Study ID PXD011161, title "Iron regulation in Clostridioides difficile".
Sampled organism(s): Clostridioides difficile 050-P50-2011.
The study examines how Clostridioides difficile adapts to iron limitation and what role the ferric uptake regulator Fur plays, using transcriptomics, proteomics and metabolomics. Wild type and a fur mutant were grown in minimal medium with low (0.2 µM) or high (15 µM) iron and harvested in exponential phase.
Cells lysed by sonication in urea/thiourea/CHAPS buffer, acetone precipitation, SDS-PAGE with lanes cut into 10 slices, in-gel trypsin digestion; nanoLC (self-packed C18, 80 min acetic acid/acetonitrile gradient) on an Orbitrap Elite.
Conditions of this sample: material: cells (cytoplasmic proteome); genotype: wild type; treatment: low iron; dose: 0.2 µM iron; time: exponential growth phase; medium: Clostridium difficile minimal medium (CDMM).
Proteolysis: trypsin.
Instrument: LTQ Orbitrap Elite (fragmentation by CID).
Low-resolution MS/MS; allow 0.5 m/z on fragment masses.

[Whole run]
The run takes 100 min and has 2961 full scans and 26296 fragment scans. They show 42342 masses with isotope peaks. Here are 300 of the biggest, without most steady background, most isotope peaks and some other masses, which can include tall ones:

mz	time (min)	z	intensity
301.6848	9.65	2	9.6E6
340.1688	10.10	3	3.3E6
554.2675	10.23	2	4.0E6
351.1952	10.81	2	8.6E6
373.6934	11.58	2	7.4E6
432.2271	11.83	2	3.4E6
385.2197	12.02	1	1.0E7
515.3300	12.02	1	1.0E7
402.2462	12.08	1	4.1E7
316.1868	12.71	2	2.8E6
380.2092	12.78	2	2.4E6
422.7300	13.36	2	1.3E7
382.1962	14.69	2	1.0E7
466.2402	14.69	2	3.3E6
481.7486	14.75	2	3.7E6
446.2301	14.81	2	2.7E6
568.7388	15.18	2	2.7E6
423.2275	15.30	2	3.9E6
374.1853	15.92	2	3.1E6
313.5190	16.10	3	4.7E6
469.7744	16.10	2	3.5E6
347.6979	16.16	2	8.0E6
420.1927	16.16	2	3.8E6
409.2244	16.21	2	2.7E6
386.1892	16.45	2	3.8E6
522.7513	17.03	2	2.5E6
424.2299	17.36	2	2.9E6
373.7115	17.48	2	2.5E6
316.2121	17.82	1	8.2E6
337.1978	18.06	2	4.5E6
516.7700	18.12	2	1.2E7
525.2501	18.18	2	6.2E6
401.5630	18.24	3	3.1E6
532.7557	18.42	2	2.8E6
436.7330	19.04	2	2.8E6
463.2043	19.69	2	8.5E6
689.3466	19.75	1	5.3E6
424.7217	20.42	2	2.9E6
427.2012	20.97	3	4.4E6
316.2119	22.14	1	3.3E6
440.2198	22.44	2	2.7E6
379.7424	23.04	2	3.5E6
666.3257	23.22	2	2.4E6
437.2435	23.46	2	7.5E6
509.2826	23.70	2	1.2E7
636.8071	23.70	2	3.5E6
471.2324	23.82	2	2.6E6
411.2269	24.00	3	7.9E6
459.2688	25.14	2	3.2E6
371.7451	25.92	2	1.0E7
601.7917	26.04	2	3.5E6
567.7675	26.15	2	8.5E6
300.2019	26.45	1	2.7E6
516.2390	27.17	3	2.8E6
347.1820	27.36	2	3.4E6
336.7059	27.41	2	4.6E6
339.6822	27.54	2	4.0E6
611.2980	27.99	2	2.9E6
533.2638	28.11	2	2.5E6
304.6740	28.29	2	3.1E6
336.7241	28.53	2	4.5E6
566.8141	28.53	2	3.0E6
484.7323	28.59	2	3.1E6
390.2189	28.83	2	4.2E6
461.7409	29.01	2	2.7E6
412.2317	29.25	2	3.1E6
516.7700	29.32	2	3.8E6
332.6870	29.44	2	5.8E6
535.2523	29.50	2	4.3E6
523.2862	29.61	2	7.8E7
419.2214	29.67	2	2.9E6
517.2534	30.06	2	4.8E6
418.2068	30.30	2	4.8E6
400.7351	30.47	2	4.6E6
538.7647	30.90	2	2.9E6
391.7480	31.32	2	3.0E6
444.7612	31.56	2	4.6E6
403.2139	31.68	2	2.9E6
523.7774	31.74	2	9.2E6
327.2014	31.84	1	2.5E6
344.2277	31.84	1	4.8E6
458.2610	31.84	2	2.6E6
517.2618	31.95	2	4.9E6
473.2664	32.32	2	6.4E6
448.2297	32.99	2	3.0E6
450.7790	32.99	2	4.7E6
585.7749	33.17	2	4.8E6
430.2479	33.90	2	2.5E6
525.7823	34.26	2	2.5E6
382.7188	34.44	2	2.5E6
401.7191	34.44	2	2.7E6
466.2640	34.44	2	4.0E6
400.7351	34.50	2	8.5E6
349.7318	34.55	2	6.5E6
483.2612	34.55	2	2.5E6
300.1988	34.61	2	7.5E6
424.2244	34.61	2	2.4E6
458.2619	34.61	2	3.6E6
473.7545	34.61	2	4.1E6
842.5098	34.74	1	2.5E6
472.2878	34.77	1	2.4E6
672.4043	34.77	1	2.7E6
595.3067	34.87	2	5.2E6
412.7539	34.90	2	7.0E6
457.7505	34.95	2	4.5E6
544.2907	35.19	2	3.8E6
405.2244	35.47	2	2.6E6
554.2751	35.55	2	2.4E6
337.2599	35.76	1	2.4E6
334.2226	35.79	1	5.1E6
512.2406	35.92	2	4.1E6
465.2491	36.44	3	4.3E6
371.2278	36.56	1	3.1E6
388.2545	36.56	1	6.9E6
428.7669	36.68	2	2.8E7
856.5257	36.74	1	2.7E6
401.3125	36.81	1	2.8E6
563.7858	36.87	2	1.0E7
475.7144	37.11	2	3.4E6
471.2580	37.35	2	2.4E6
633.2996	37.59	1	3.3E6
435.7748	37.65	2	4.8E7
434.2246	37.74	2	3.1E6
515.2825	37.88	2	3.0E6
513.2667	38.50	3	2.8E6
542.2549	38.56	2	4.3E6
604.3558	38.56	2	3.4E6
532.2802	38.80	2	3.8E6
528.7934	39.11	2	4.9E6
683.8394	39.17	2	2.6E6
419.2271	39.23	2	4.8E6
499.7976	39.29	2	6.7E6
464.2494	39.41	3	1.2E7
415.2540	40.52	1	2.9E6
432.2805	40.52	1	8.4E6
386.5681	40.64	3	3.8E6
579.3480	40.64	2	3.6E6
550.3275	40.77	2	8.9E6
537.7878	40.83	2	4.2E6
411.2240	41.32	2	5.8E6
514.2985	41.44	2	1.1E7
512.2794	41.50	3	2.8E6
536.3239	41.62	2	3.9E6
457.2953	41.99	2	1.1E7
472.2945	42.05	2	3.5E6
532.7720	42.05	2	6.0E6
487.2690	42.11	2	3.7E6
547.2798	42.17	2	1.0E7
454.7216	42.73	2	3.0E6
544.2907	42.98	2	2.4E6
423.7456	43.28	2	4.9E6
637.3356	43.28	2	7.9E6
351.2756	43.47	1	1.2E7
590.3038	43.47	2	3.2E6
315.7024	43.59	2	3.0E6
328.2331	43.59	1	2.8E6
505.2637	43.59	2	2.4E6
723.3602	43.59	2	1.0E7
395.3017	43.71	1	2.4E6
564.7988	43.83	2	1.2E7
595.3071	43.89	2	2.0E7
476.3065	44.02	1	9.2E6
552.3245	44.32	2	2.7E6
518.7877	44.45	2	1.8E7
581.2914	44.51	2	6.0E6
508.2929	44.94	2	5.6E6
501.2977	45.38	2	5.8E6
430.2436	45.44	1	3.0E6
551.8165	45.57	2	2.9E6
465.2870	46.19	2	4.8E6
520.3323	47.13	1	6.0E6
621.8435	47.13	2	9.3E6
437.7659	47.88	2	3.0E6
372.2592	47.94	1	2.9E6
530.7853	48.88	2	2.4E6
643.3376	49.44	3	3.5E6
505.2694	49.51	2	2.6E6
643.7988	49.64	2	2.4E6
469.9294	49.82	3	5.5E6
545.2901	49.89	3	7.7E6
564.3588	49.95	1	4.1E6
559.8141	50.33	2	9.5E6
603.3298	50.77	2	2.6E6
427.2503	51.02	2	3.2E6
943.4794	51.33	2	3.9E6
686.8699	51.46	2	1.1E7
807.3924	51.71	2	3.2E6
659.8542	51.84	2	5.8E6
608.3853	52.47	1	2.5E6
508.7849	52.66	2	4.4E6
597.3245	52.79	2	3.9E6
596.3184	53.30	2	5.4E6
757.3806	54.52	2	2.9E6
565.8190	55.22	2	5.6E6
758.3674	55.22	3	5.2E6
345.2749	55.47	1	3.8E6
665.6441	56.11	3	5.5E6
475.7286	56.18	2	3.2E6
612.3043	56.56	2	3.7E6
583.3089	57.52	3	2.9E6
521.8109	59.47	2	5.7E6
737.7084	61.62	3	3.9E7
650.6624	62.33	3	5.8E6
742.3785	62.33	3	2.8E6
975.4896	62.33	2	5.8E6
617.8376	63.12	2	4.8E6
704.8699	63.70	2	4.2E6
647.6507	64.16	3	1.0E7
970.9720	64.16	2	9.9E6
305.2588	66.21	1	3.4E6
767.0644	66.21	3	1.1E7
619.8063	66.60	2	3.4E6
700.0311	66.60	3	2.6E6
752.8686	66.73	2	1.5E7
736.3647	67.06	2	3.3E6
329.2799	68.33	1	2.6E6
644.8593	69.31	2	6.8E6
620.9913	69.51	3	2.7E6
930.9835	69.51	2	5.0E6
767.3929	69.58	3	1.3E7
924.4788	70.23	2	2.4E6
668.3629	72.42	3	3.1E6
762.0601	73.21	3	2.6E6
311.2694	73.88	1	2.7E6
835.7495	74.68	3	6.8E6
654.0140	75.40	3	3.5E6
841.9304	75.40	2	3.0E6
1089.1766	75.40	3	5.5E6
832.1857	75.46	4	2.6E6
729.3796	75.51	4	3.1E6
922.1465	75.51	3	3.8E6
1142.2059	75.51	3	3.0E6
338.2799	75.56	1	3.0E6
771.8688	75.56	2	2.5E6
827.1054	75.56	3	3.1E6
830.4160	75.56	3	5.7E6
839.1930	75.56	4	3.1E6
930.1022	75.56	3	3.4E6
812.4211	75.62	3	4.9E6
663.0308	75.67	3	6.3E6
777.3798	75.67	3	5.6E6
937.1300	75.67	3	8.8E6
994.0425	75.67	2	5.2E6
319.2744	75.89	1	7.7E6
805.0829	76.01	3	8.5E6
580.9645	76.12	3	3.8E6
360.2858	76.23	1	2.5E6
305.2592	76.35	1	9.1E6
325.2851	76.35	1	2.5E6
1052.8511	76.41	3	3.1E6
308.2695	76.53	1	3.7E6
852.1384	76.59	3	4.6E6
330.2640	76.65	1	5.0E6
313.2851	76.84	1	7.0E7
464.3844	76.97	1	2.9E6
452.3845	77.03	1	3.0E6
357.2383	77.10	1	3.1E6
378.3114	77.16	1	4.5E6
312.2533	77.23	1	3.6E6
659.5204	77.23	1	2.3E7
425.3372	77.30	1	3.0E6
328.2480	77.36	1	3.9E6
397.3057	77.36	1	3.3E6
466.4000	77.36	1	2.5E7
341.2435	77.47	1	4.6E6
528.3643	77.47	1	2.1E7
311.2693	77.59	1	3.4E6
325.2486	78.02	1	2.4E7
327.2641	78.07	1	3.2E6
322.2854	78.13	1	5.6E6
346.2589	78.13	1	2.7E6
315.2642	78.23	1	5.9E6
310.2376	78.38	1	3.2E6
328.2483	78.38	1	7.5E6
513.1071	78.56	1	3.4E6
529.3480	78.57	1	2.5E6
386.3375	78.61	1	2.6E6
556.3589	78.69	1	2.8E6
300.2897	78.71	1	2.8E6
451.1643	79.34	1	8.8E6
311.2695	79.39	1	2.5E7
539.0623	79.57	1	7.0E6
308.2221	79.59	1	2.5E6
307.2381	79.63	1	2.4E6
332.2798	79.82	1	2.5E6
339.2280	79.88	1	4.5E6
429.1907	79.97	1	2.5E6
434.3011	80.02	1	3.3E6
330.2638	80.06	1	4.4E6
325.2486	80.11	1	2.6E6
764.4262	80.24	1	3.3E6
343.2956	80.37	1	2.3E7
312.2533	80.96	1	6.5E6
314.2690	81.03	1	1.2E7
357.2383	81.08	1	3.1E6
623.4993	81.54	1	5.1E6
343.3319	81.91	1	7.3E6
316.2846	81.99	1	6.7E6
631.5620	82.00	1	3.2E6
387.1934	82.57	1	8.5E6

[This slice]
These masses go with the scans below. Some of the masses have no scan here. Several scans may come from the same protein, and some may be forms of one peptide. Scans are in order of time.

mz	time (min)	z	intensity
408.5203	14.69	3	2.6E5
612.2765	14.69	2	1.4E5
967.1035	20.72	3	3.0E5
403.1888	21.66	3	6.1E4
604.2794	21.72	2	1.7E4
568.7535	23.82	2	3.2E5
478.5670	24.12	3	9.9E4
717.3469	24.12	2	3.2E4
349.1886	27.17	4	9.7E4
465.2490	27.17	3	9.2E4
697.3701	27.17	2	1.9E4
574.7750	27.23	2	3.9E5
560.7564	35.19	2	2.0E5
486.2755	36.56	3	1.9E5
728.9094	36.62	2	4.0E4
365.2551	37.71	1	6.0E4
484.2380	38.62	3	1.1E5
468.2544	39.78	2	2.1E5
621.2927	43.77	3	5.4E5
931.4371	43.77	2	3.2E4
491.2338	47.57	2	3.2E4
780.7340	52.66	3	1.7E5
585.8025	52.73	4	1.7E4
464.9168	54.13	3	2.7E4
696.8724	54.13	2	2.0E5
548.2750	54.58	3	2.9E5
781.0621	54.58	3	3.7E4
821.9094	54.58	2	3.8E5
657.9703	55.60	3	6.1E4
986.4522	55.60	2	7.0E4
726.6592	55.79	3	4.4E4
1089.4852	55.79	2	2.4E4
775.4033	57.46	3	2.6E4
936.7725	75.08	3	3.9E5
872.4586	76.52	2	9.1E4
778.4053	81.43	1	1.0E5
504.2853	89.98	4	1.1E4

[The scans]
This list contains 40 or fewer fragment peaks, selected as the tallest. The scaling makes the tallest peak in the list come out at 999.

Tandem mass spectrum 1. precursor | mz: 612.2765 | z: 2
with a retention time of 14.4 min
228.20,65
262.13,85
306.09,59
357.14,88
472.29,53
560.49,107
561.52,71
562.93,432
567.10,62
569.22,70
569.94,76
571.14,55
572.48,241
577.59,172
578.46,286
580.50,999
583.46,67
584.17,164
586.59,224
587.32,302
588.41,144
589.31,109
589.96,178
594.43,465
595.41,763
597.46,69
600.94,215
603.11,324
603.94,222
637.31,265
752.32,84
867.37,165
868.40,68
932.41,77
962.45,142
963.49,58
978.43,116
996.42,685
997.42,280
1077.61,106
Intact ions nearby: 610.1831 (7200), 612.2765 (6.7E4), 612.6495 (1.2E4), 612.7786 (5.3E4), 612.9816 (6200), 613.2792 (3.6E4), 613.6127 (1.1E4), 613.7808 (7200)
Interpretation: VKEDDM[Oxidation]VEDK
Confidence: 0.99
From: Pyruvate carboxylase (pycA, Q18CA4)
Assigned peaks: 228.20 [b2+]; 262.13 [y2+]; 357.14 [b3+]; 562.93 [y9++]; 569.22 [b5-H2O+]; 587.32 [b5+]; 588.41 [b5+ isotope]; 603.11 [precursor-H2O++]; 637.31 [y5+]; 752.32 [y6+]; 867.37 [y7+]; 868.40 [y7+ isotope]; 962.45 [b8+]; 963.49 [b8+ isotope]; 978.43 [y8-H2O+]; 996.42 [y8+]; 997.42 [y8+ isotope]; 1077.61 [b9+]

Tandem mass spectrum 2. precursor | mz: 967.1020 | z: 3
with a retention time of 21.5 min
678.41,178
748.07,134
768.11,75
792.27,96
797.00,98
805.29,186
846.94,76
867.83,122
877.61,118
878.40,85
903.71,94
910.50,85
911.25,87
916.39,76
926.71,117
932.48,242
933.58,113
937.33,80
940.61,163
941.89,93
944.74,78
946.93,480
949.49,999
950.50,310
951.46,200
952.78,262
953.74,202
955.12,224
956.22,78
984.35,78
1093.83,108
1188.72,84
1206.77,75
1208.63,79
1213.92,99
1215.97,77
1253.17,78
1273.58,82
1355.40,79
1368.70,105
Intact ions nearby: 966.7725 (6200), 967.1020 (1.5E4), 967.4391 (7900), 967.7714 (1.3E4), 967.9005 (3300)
Interpretation: unknown

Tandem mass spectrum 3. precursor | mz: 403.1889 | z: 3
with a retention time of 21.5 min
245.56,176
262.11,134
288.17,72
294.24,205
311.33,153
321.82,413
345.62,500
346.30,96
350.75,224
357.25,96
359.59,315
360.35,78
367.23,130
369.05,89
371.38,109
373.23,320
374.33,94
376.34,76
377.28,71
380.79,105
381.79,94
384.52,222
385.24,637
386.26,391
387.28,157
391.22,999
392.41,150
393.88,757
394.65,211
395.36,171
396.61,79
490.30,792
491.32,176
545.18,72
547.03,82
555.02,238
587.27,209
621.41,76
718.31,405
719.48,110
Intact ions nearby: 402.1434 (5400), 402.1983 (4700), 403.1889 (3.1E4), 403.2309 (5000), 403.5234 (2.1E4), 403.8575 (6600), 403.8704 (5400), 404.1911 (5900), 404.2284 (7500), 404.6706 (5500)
Compared with scan 1, the neutral mass is about 15.99 Da lighter. The peaks in common include that scan's b3+, b5+ and y2+. Moved by the same mass, divided by the ion's charge: that scan's y5+ to 621.41, y9++ to 555.02.
Interpretation: VKEDDMVEDK
Confidence: 0.99
From: Pyruvate carboxylase (pycA, Q18CA4)
Assigned peaks: 262.11 [y2+]; 294.24 [b5++]; 311.33 [y5++]; 350.75 [b6-H2O++]; 357.25 [b3+]; 359.59 [b6++]; 391.22 [y3+]; 392.41 [y3+ isotope]; 490.30 [y4+]; 491.32 [y4+ isotope]; 555.02 [y9++]; 587.27 [b5+]; 621.41 [y5+]; 718.31 [b6+]; 719.48 [b6+ isotope]

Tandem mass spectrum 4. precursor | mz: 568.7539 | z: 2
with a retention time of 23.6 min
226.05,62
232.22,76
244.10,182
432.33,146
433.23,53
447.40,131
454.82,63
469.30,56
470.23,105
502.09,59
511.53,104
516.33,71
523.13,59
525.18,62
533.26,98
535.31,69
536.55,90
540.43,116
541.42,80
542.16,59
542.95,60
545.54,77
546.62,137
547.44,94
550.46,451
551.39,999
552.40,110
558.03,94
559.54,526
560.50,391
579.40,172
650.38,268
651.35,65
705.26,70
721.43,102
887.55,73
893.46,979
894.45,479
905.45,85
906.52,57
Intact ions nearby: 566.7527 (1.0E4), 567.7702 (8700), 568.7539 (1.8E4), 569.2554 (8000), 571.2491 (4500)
Interpretation: DQN[Deamidated]GAAM[Oxidation]SLGR
Confidence: 0.98
From: Formate acetyltransferase (plfB, Q189V5)
Assigned peaks: 226.05 [b2-H2O+]; 232.22 [y2+]; 244.10 [b2+]; 432.33 [y4+]; 433.23 [y4+ isotope]; 447.40 [y9++]; 469.30 [b5-H2O+]; 470.23 [b5-NH3+]; 511.53 [y10++]; 559.54 [precursor-H2O++]; 579.40 [y5+]; 650.38 [y6+]; 651.35 [y6+ isotope]; 705.26 [b7+]; 721.43 [y7+]; 887.55 [b9-H2O+]; 893.46 [y9+]; 894.45 [y9+ isotope]; 905.45 [b9+]; 906.52 [b9+ isotope]

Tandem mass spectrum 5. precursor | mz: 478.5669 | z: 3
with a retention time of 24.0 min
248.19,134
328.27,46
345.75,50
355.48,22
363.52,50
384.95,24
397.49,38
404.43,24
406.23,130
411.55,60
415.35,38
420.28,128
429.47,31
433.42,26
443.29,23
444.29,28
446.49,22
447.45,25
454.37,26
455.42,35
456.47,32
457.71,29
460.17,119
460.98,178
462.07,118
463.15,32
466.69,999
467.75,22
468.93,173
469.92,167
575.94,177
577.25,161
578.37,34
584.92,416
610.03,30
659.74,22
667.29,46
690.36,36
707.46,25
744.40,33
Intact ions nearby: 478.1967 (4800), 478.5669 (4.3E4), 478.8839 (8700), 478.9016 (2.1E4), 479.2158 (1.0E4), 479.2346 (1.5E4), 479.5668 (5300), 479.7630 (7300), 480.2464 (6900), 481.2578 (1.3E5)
Interpretation: ERENGGTLDVDTK
Confidence: 0.99
From: Formate acetyltransferase (plfB, Q189V5)
Assigned peaks: 248.19 [y2+]; 345.75 [y6++]; 415.35 [b3+]; 420.28 [b8-H2O++]; 577.25 [y5+]; 578.37 [y5+ isotope]; 584.92 [b11-H2O++]; 690.36 [y6+]; 744.40 [b7+]

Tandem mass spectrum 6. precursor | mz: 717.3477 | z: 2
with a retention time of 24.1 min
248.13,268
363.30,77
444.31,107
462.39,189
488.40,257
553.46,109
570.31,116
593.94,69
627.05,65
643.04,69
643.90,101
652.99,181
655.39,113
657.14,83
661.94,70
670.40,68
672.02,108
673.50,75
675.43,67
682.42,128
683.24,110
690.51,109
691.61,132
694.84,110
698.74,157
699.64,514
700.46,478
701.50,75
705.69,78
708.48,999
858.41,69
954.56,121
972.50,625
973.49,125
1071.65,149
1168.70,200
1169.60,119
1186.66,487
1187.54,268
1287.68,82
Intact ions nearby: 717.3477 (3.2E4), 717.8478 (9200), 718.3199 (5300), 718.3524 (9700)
Interpretation: ERENGGTLDVDTK
Confidence: 0.99
From: Formate acetyltransferase (plfB, Q189V5)
Assigned peaks: 248.13 [y2+]; 363.30 [y3+]; 444.31 [y4-H2O+ or y9-H2O++]; 462.39 [y4+]; 593.94 [b11++]; 643.90 [y12-H2O++]; 652.99 [y12++]; 673.50 [y6-NH3+]; 690.51 [y6+]; 708.48 [precursor-H2O++]; 954.56 [b9-H2O+]; 972.50 [b9+]; 973.49 [b9+ isotope]; 1071.65 [b10+]; 1168.70 [b11-H2O+]; 1186.66 [b11+]; 1187.54 [b11+ isotope]; 1287.68 [b12+]

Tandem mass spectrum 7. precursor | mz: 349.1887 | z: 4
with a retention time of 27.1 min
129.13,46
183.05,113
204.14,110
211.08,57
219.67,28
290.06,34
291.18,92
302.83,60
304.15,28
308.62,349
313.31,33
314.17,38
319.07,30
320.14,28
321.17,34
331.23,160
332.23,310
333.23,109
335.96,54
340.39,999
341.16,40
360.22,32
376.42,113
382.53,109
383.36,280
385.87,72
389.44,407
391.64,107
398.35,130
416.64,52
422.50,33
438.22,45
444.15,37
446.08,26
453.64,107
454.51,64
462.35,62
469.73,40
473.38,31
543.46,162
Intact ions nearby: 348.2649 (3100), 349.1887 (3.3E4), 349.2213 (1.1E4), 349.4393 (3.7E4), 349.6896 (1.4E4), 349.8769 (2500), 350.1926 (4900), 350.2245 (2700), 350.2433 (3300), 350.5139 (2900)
Interpretation: EVEIKDKNFSGK
Confidence: 0.99
From: Pyruvate carboxylase (pycA, Q18CA4)
Assigned peaks: 129.13 [y1-H2O+]; 204.14 [y2+]; 291.18 [y3+]; 308.62 [y8+++]; 389.44 [y10+++ or y7-H2O++]; 398.35 [y7++]; 438.22 [y4+]; 462.35 [y8++]; 543.46 [b9-H2O++]

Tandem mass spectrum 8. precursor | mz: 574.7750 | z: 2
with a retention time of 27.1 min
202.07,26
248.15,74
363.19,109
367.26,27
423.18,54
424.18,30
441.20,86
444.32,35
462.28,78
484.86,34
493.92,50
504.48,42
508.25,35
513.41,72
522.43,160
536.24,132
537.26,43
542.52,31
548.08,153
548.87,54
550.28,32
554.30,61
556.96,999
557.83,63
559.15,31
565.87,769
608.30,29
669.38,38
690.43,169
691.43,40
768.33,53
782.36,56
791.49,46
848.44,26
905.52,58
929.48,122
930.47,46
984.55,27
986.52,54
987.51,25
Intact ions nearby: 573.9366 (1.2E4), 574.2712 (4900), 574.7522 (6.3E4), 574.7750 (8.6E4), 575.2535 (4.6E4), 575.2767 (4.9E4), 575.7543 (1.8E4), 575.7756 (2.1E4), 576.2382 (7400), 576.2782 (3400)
Compared with scan 6, this peptide measures about 285.15 Da lighter. Recurring here: that scan's y2+, y3+, y4+ and y6+.
Interpretation: ENGGTLDVDTK
Confidence: 0.99
From: Formate acetyltransferase (plfB, Q189V5)
Assigned peaks: 248.15 [y2+]; 363.19 [y3+]; 441.20 [b5-H2O+]; 462.28 [y4+]; 554.30 [b6-H2O+]; 565.87 [precursor-H2O++]; 669.38 [b7-H2O+]; 690.43 [y6+]; 691.43 [y6+ isotope]; 768.33 [b8-H2O+]; 791.49 [y7+]; 848.44 [y8+]; 905.52 [y9+]; 984.55 [b10-H2O+]

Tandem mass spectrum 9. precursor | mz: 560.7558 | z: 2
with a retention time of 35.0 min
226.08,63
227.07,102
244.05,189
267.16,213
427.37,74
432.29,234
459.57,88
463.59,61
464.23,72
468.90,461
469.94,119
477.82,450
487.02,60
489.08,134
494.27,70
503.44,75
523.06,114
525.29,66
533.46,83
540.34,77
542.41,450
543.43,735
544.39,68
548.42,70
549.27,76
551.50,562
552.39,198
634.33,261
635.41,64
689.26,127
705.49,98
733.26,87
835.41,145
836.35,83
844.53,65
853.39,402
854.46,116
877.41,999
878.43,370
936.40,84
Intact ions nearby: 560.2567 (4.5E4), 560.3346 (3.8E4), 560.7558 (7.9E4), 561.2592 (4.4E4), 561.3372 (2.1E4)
Against scan 4, the neutral mass is about 16.00 Da lighter. The peaks in common include scan 4's b2+ and y4+. Moved by the same mass, divided by the ion's charge: that scan's b7+ to 689.26, y6+ to 634.33, y7+ to 705.49, y9+ to 877.41, y10++ to 503.44.
Interpretation: DQN[Deamidated]GAAMSLGR
Confidence: 0.98
From: Formate acetyltransferase (plfB, Q189V5)
Assigned peaks: 226.08 [b2-H2O+]; 227.07 [b2-NH3+]; 244.05 [b2+]; 432.29 [y4+]; 494.27 [y10-H2O++]; 503.44 [y10++]; 540.34 [b6-H2O+]; 551.50 [precursor-H2O++]; 634.33 [y6+]; 635.41 [y6+ isotope]; 689.26 [b7+]; 705.49 [y7+]; 877.41 [y9+]; 878.43 [y9+ isotope]

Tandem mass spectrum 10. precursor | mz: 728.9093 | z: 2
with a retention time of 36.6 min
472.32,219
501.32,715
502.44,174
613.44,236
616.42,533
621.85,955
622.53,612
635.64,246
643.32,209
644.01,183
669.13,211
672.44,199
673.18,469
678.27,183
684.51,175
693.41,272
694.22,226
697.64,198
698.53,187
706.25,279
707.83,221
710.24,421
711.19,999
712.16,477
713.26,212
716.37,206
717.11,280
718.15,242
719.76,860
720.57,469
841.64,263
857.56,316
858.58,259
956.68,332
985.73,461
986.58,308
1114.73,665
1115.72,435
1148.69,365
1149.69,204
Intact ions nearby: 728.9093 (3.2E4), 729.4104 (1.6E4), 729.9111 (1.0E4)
Interpretation: LTKEQQLDVINR
Confidence: 0.99
From: Formate acetyltransferase (plfB, Q189V5)
Assigned peaks: 472.32 [b4+]; 501.32 [y4+]; 502.44 [y4+ isotope]; 616.42 [y5+]; 672.44 [y11++]; 719.76 [precursor-H2O++]; 841.64 [b7+]; 857.56 [y7+]; 956.68 [b8+]; 985.73 [y8+]; 986.58 [y8+ isotope]; 1114.73 [y9+]; 1115.72 [y9+ isotope]

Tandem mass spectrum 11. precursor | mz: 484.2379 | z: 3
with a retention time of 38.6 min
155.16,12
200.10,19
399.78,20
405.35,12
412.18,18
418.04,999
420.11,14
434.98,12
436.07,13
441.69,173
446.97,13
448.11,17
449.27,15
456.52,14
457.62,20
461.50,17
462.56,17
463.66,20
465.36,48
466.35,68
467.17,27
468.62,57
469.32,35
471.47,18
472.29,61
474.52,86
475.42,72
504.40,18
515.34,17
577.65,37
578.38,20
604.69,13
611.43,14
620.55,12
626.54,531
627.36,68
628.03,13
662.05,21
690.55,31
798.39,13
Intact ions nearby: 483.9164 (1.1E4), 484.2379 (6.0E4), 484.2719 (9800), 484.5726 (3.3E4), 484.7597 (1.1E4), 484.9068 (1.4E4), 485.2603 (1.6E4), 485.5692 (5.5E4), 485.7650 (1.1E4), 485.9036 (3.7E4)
Interpretation: AGAPFAPGANPMHGR
Confidence: 0.98
From: Formate acetyltransferase (plfB, Q189V5)
Assigned peaks: 418.04 [y12+++]; 441.69 [y13+++]; 468.62 [y9++]; 577.65 [y11++]; 626.54 [y12++]; 662.05 [y13++]; 690.55 [y14++]

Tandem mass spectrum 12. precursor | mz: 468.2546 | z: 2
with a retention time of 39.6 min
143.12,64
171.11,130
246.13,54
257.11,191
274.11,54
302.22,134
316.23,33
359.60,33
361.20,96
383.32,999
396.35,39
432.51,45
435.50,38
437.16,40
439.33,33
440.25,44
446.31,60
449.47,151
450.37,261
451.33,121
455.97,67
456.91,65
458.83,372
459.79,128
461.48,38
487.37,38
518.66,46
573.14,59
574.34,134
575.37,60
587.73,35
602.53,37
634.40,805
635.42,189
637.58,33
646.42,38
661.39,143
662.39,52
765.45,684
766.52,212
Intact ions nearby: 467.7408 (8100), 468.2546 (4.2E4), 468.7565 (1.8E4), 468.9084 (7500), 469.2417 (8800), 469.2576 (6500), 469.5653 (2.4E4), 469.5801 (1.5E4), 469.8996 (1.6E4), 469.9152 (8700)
Interpretation: AVMPYGGIK
Confidence: 0.90
From: Formate acetyltransferase (plfB, Q189V5)
Assigned peaks: 143.12 [a2+]; 171.11 [b2+]; 274.11 [a3+]; 302.22 [b3+]; 383.32 [y7++]; 458.83 [precursor-H2O++]; 634.40 [y6+]; 635.42 [y6+ isotope]; 765.45 [y7+]; 766.52 [y7+ isotope]

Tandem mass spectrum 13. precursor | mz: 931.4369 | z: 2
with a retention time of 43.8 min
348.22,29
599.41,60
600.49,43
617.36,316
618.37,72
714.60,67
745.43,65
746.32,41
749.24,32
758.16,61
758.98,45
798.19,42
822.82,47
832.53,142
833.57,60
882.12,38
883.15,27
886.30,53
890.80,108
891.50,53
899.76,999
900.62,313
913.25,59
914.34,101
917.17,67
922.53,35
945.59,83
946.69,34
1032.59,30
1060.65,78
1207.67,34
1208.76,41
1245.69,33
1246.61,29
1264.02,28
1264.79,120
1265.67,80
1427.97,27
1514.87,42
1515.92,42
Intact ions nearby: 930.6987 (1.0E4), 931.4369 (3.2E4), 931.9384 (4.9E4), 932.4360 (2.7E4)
Interpretation: M[Oxidation]AESYGFDISKPATNSK
Confidence: 0.99
From: Formate acetyltransferase (plfB, Q189V5)
Assigned peaks: 599.41 [y6-H2O+]; 617.36 [y6+]; 618.37 [y6+ isotope]; 714.60 [y13++]; 745.43 [y7+]; 832.53 [y8+]; 833.57 [y8+ isotope]; 922.53 [precursor-H2O++]; 945.59 [y9+]; 946.69 [y9+ isotope]; 1060.65 [y10+]; 1207.67 [y11+]; 1245.69 [b11+]; 1264.79 [y12+]; 1265.67 [y12+ isotope]; 1427.97 [y13+]

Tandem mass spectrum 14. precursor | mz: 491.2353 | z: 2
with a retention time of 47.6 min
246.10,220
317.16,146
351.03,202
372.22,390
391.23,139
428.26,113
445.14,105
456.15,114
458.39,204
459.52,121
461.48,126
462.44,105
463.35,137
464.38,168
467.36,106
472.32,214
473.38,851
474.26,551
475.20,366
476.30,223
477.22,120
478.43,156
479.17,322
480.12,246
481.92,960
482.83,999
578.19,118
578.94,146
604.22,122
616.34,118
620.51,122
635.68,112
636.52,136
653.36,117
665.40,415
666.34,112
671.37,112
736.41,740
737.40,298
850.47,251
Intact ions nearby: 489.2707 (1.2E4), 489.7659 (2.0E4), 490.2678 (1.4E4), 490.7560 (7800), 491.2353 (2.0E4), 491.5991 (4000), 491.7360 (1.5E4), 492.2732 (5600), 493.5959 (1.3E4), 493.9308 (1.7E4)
Interpretation: MNAWQGFK
Confidence: 0.99
From: Formate acetyltransferase (plfB, Q189V5)
Assigned peaks: 246.10 [b2+]; 317.16 [b3+]; 479.17 [y4+]; 481.92 [precursor-H2O++]; 665.40 [y5+]; 666.34 [y5+ isotope]; 671.37 [b6-NH3+]; 736.41 [y6+]; 737.40 [y6+ isotope]; 850.47 [y7+]

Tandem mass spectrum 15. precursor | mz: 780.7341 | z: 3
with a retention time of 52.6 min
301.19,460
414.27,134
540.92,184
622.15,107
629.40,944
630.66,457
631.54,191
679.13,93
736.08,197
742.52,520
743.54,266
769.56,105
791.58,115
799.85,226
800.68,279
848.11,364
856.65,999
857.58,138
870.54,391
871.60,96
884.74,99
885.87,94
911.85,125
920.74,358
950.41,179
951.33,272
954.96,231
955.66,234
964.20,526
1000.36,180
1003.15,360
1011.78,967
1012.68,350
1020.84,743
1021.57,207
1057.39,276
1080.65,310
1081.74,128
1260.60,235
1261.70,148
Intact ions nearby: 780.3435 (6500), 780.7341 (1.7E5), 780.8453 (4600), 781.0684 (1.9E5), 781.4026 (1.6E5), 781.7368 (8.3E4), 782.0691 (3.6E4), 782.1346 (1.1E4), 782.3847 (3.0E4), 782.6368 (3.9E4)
Interpretation: INNVEKADM[Oxidation]NDPLQIGASIPGK
Confidence: 0.99
From: Pyruvate carboxylase (pycA, Q18CA4)
Assigned peaks: 301.19 [y3+]; 414.27 [y4+]; 540.92 [y11++]; 629.40 [y7+]; 630.66 [b11++]; 736.08 [b13++]; 742.52 [y8+]; 743.54 [y8+ isotope]; 769.56 [b7+]; 799.85 [b14++]; 856.65 [b15++]; 870.54 [y9+]; 871.60 [y9+ isotope]; 920.74 [b17++]; 950.41 [y18++]; 954.96 [b18-H2O++]; 964.20 [b18++]; 1000.36 [y19++]; 1011.78 [b19-H2O++]; 1020.84 [b19++]; 1057.39 [y20++]; 1080.65 [y11+]; 1081.74 [y11+ isotope]; 1260.60 [b11+]; 1261.70 [b11+ isotope]

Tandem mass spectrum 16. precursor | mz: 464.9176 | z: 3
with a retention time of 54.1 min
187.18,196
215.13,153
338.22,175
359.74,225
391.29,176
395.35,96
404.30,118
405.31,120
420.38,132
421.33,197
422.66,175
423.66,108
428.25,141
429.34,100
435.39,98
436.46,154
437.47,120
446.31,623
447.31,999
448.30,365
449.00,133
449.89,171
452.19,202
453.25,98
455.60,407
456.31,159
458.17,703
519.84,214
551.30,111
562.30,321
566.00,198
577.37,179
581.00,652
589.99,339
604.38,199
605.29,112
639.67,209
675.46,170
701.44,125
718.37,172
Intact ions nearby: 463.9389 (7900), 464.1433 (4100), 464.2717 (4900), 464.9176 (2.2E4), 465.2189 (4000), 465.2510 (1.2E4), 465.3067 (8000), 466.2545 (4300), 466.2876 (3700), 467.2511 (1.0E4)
Interpretation: TLLYAINGGVDEK
Confidence: 0.99
From: Formate acetyltransferase (plfB, Q189V5)
Assigned peaks: 187.18 [a2+]; 215.13 [b2+]; 338.22 [b6++]; 359.74 [y7++]; 391.29 [y3+]; 395.35 [b7++]; 452.19 [b9++ or y9++]; 562.30 [b5+]; 581.00 [y11-H2O++]; 589.99 [y11++]; 604.38 [y6+]; 675.46 [b6+]; 718.37 [y7+]

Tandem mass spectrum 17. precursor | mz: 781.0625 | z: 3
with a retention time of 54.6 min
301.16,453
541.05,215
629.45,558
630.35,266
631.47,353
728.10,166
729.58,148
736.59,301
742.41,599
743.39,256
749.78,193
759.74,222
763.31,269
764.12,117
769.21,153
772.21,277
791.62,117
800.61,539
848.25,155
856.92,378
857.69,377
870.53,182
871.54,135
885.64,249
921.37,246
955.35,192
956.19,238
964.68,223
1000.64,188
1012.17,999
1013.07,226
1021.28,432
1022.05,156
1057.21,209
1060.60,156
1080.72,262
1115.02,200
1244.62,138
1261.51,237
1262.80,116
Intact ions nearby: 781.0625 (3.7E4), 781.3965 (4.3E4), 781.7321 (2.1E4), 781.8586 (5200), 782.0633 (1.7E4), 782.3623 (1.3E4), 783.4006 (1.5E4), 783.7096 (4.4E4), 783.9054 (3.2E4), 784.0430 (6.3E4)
Compared with scan 15, this peptide measures about 0.99 Da heavier. The peaks in common include scan 15's b19++, y3+, y7+, y8+, y9+, y11+, y11++ and y19++.
Interpretation: INNVEKADM[Oxidation]N[Deamidated]DPLQIGASIPGK
Confidence: 0.65
Could also be: IN[Deamidated]NVEKADM[Oxidation]NDPLQIGASIPGK (confidence 0.15); INN[Deamidated]VEKADM[Oxidation]NDPLQIGASIPGK (confidence 0.10)
From: Pyruvate carboxylase (pycA, Q18CA4)
Assigned peaks for the first candidate: 301.16 [y3+]; 541.05 [y11++]; 629.45 [y7+]; 630.35 [y7+ isotope]; 631.47 [b11++]; 729.58 [y14++]; 736.59 [b13++]; 742.41 [y8+]; 743.39 [y8+ isotope]; 800.61 [b14++]; 856.92 [b15++]; 870.53 [y9+]; 885.64 [b16++]; 921.37 [b17++]; 955.35 [b18-H2O++]; 964.68 [b18++]; 1000.64 [y19++]; 1012.17 [b19-H2O++]; 1021.28 [b19++]; 1060.60 [b20-H2O++]; 1080.72 [y11+]; 1115.02 [y21++]; 1261.51 [b11+]

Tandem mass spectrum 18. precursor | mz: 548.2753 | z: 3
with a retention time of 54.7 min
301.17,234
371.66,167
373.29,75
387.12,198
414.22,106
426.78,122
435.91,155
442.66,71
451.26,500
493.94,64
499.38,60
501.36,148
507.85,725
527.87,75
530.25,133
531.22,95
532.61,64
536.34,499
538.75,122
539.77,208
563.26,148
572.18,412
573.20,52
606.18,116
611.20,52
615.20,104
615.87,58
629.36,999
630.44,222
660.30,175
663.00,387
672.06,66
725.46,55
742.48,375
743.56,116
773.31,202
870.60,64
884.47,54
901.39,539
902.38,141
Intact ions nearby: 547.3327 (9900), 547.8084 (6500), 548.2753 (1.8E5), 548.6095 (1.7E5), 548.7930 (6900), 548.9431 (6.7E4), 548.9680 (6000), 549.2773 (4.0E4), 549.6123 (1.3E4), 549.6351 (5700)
Compared with scan 15, this peptide measures about 697.38 Da lighter. Shared peaks include scan 15's y3+, y4+, y7+, y8+ and y9+. Shifted by that mass, divided by the ion's charge: scan 15's b11+ to 563.26 (b5+ here), b13++ to 387.12 (b7++ here), b14++ to 451.26 (b8++ here), b15++ to 507.85 (b9++ here), b18++ to 615.20 (b12++ here).
Interpretation: ADM[Oxidation]NDPLQIGASIPGK
Confidence: 0.99
From: Pyruvate carboxylase (pycA, Q18CA4)
Assigned peaks: 301.17 [y3+]; 371.66 [y8++]; 387.12 [b7++]; 414.22 [y4+]; 426.78 [y9-H2O++]; 435.91 [y9++]; 451.26 [b8++]; 501.36 [y5+]; 507.85 [b9++]; 536.34 [b10++]; 563.26 [b5+]; 572.18 [b11++ or y6+]; 615.20 [b12++]; 629.36 [y7+]; 630.44 [y7+ isotope]; 660.30 [b6+]; 663.00 [b13-H2O++]; 672.06 [b13++]; 725.46 [y8-NH3+]; 742.48 [y8+]; 743.56 [y8+ isotope]; 773.31 [b7+]; 870.60 [y9+]; 901.39 [b8+]; 902.38 [b8+ isotope]

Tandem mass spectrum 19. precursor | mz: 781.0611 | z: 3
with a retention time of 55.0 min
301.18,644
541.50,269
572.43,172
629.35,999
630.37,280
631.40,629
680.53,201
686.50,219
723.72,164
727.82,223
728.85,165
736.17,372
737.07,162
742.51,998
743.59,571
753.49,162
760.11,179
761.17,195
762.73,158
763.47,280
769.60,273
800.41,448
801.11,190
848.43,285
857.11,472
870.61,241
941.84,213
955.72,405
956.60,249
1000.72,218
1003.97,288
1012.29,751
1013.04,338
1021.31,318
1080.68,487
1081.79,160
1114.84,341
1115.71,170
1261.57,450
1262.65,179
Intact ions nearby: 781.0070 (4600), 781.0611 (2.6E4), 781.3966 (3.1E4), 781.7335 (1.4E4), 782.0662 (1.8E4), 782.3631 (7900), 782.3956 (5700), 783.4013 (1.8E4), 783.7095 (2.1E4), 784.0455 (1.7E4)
Interpretation: IN[Deamidated]NVEKADM[Oxidation]NDPLQIGASIPGK
Confidence: 0.35
Could also be: INN[Deamidated]VEKADM[Oxidation]NDPLQIGASIPGK (confidence 0.30); INNVEKADM[Oxidation]N[Deamidated]DPLQIGASIPGK (confidence 0.15); another sequence or form (confidence 0.20)
From: Pyruvate carboxylase (pycA, Q18CA4), if the peptide is right
Assigned peaks for the first candidate: 301.18 [y3+]; 572.43 [y6+]; 629.35 [y7+]; 630.37 [y7+ isotope]; 631.40 [b11++]; 727.82 [b13-NH3++ or b13-H2O++]; 736.17 [b13++]; 742.51 [y8+]; 743.59 [y8+ isotope]; 753.49 [b7-NH3+]; 800.41 [b14++]; 857.11 [b15++]; 870.61 [y9+]; 955.72 [b18-H2O++]; 1021.31 [b19++]; 1080.68 [y11+]; 1081.79 [y11+ isotope]; 1114.84 [y21++]; 1261.57 [b11+]; 1262.65 [b11+ isotope]

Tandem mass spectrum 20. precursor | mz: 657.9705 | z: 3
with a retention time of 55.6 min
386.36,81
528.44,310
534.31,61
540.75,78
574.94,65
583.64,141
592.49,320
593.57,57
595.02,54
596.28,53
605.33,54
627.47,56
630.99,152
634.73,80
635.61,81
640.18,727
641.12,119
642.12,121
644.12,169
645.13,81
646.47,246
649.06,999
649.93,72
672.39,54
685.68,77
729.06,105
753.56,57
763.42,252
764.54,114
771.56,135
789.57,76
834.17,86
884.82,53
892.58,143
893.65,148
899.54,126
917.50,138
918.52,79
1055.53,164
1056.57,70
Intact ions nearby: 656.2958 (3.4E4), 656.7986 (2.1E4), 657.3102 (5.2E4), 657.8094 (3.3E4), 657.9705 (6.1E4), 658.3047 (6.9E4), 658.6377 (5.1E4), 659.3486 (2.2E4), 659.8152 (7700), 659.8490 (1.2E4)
Interpretation: VSIDTSSVQYENDDLMR
Confidence: 0.99
From: Formate acetyltransferase (plfB, Q189V5)
Assigned peaks: 386.36 [b8-H2O++]; 528.44 [y8++]; 534.31 [y4+]; 540.75 [b10++]; 592.49 [y9++]; 605.33 [b11++]; 642.12 [y10++]; 672.39 [b7-H2O+]; 729.06 [y12++]; 763.42 [y6+]; 764.54 [y6+ isotope]; 789.57 [b8+]; 834.17 [b15++]; 892.58 [y7+]; 893.65 [y15++]; 899.54 [b16++ or b9-H2O+]; 917.50 [b9+]; 918.52 [b9+ isotope]; 1055.53 [y8+]; 1056.57 [y8+ isotope]

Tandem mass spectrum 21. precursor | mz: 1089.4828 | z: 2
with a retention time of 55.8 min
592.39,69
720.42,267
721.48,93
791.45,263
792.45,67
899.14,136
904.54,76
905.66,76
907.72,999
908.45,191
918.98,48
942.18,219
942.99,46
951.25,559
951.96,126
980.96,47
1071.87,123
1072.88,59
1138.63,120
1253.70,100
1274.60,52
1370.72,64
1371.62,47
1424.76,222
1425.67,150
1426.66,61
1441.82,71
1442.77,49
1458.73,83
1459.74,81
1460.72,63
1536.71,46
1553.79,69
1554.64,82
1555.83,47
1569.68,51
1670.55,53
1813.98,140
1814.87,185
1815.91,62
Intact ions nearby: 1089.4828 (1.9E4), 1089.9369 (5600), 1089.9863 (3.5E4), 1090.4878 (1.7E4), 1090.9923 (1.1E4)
Interpretation: NYSPYEGNDSFLAGATENTK
Confidence: 0.99
From: Formate acetyltransferase (plfB, Q189V5)
Assigned peaks: 592.39 [y5+]; 720.42 [y7+]; 721.48 [y7+ isotope]; 791.45 [y8+]; 792.45 [y8+ isotope]; 904.54 [y9+]; 907.72 [y17++]; 908.45 [b8-NH3+]; 942.18 [y18-H2O++]; 951.25 [y18++]; 1138.63 [y11+]; 1253.70 [y12+]; 1274.60 [b11+]; 1370.72 [b12-NH3+]; 1371.62 [b12-NH3+ isotope]; 1424.76 [y14+]; 1425.67 [y14+ isotope]; 1441.82 [b13-NH3+]; 1442.77 [b13-NH3+ isotope]; 1458.73 [b13+]; 1459.74 [b13+ isotope]; 1536.71 [y15-NH3+]; 1553.79 [y15+]; 1554.64 [y15+ isotope]; 1569.68 [b15-NH3+]; 1813.98 [y17+]; 1814.87 [y17+ isotope]

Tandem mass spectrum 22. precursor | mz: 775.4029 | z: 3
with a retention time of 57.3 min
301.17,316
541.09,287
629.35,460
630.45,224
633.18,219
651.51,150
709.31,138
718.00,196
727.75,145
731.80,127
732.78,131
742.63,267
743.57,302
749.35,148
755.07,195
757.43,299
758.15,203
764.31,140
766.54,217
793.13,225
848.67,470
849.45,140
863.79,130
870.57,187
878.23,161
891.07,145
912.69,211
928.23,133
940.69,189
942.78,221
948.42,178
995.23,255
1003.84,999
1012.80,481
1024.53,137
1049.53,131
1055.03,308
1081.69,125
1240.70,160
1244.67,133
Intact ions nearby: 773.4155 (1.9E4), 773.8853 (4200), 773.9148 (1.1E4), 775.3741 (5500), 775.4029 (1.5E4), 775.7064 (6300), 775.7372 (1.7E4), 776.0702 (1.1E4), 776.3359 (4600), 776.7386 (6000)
Against scan 15, this peptide measures about 15.99 Da lighter. Shared peaks include that scan's y3+, y7+, y8+, y9+ and y11++. Shifted by that mass, divided by the ion's charge: that scan's b11+ to 1244.67, b13++ to 727.75, b15++ to 848.67, b17++ to 912.69, b19++ to 1012.80.
Interpretation: INNVEKADMNDPLQIGASIPGK
Confidence: 0.90
From: Pyruvate carboxylase (pycA, Q18CA4)
Assigned peaks: 301.17 [y3+]; 541.09 [y11++]; 629.35 [y7+]; 630.45 [y7+ isotope]; 727.75 [b13++]; 742.63 [y8+]; 848.67 [b15++]; 870.57 [y9+]; 878.23 [y17++]; 912.69 [b17++]; 942.78 [y18++]; 1003.84 [b19-H2O++]; 1012.80 [b19++]; 1049.53 [y20++]; 1244.67 [b11+]

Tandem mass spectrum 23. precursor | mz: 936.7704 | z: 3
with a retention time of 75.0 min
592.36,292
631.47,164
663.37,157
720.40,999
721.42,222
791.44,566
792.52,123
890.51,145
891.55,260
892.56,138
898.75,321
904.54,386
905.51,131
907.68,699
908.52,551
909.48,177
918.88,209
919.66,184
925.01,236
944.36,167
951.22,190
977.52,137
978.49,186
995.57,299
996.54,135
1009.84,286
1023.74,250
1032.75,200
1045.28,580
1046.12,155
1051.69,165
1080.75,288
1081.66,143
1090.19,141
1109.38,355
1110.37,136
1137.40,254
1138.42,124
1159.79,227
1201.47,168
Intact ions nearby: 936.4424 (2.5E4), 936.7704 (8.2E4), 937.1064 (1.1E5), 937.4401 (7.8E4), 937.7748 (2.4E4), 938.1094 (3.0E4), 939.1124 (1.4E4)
Relative to scan 21, the neutral mass is about 630.34 Da heavier. Shared peaks include that scan's y5+, y7+, y8+, y9+, y17++ and y18++.
Interpretation: EFIQLNYSPYEGNDSFLAGATENTK
Confidence: 0.90
From: Formate acetyltransferase (plfB, Q189V5)
Assigned peaks: 592.36 [y5+]; 631.47 [b5+]; 663.37 [y6+]; 720.40 [y7+]; 791.44 [y8+]; 792.52 [y8+ isotope]; 890.51 [b7-H2O+]; 904.54 [y9+]; 905.51 [y9+ isotope]; 907.68 [y17++]; 951.22 [y18++]; 977.52 [b8-H2O+]; 978.49 [b8-NH3+]; 995.57 [b8+]; 996.54 [b8+ isotope]; 1009.84 [b17++]; 1032.75 [y19++]; 1045.28 [b18++]; 1051.69 [y10+]; 1109.38 [b20++]; 1159.79 [b21++]

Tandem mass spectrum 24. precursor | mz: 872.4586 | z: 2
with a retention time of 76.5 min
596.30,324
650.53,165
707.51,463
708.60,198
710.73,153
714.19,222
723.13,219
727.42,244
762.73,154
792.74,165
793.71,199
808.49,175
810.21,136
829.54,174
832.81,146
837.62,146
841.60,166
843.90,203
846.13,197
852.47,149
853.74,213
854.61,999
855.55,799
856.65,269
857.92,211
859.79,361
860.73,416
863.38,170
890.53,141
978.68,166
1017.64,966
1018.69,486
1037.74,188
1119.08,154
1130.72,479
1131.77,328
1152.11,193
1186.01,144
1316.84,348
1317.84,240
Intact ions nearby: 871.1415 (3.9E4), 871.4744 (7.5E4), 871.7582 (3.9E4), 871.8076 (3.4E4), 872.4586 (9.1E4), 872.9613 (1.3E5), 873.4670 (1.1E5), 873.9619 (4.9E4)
Interpretation: EAVQWLYFGYLGAVK
Confidence: 0.99
From: Formate acetyltransferase (plfB, Q189V5)
Assigned peaks: 596.30 [b5-H2O+]; 650.53 [y6+]; 707.51 [y7+]; 708.60 [y7+ isotope]; 723.13 [y12++]; 727.42 [b6+]; 854.61 [y8+]; 890.53 [b7+]; 1017.64 [y9+]; 1018.69 [y9+ isotope]; 1037.74 [b8+]; 1130.72 [y10+]; 1131.77 [y10+ isotope]; 1316.84 [y11+]; 1317.84 [y11+ isotope]

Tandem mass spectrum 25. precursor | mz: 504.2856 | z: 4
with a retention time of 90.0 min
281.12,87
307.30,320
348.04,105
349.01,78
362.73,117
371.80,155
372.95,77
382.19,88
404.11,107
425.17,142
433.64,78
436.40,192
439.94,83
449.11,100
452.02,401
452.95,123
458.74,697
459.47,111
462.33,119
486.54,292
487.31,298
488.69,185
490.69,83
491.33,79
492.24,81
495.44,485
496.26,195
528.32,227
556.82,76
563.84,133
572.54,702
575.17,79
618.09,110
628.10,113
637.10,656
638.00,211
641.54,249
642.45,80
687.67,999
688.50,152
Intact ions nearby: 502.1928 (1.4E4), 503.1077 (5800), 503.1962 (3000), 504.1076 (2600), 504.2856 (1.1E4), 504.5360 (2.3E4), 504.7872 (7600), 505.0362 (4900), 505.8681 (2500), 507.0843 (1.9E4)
Interpretation: LREEITEQISALNELKK
Confidence: 0.90
From: Formate acetyltransferase (plfB, Q189V5)
Assigned peaks: 371.80 [b6++]; 382.19 [b3-NH3+ or y10+++]; 436.40 [b7++]; 452.02 [y8++]; 458.74 [y12+++]; 491.33 [b8-H2O++]; 528.32 [b4+]; 556.82 [b9++]; 572.54 [y10++]; 637.10 [y11++]; 641.54 [b5+]; 642.45 [b5+ isotope]; 687.67 [y12++]

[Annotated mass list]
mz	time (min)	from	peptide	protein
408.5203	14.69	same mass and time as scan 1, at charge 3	VKEDDM[Oxidation]VEDK	pycA
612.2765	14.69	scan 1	VKEDDM[Oxidation]VEDK	pycA
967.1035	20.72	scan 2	no label	-
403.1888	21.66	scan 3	VKEDDMVEDK	pycA
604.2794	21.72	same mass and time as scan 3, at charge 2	VKEDDMVEDK	pycA
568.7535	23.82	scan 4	DQN[Deamidated]GAAM[Oxidation]SLGR	plfB
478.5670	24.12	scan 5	ERENGGTLDVDTK	plfB
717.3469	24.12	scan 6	ERENGGTLDVDTK	plfB
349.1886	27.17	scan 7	EVEIKDKNFSGK	pycA
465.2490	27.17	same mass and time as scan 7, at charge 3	EVEIKDKNFSGK	pycA
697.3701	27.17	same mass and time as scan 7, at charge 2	EVEIKDKNFSGK	pycA
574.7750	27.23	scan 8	ENGGTLDVDTK	plfB
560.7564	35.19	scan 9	DQN[Deamidated]GAAMSLGR	plfB
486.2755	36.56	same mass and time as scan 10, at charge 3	LTKEQQLDVINR	plfB
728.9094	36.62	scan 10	LTKEQQLDVINR	plfB
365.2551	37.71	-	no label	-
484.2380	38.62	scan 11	AGAPFAPGANPMHGR	plfB
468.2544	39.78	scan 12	AVMPYGGIK	plfB
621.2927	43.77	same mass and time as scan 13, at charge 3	M[Oxidation]AESYGFDISKPATNSK	plfB
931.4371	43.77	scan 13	M[Oxidation]AESYGFDISKPATNSK	plfB
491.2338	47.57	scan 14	MNAWQGFK	plfB
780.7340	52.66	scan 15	INNVEKADM[Oxidation]NDPLQIGASIPGK	pycA
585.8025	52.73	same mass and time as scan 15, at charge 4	INNVEKADM[Oxidation]NDPLQIGASIPGK	pycA
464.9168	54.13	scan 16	TLLYAINGGVDEK	plfB
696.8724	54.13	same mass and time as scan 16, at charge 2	TLLYAINGGVDEK	plfB
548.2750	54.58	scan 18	ADM[Oxidation]NDPLQIGASIPGK	pycA
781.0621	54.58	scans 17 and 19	INNVEKADM[Oxidation]N[Deamidated]DPLQIGASIPGK (site uncertain)	pycA
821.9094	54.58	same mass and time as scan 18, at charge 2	ADM[Oxidation]NDPLQIGASIPGK	pycA
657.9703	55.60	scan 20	VSIDTSSVQYENDDLMR	plfB
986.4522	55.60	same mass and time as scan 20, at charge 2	VSIDTSSVQYENDDLMR	plfB
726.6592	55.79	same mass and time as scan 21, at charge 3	NYSPYEGNDSFLAGATENTK	plfB
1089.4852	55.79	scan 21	NYSPYEGNDSFLAGATENTK	plfB
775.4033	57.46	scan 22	INNVEKADMNDPLQIGASIPGK	pycA
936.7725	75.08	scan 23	EFIQLNYSPYEGNDSFLAGATENTK	plfB
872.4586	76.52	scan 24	EAVQWLYFGYLGAVK	plfB
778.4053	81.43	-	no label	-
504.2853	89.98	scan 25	LREEITEQISALNELKK	plfB

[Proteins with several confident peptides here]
- Scans 1, 3, 7, 15, 17, 18 and 22: 4 peptides of Pyruvate carboxylase (pycA, Q18CA4). These scans cover residues 1051-1084 and 1127-1136 of its 1143 residues. Scan 19 may belong here too.
- Scans 4, 5, 6, 8, 9, 10, 11, 12, 13, 14, 16, 20, 21, 23, 24 and 25: 14 peptides of Formate acetyltransferase (plfB, Q189V5). These scans cover residues 1-8, 20-44, 57-69, 101-109, 208-267, 379-395, 429-441, 613-627 and 725-736 of its 743 residues.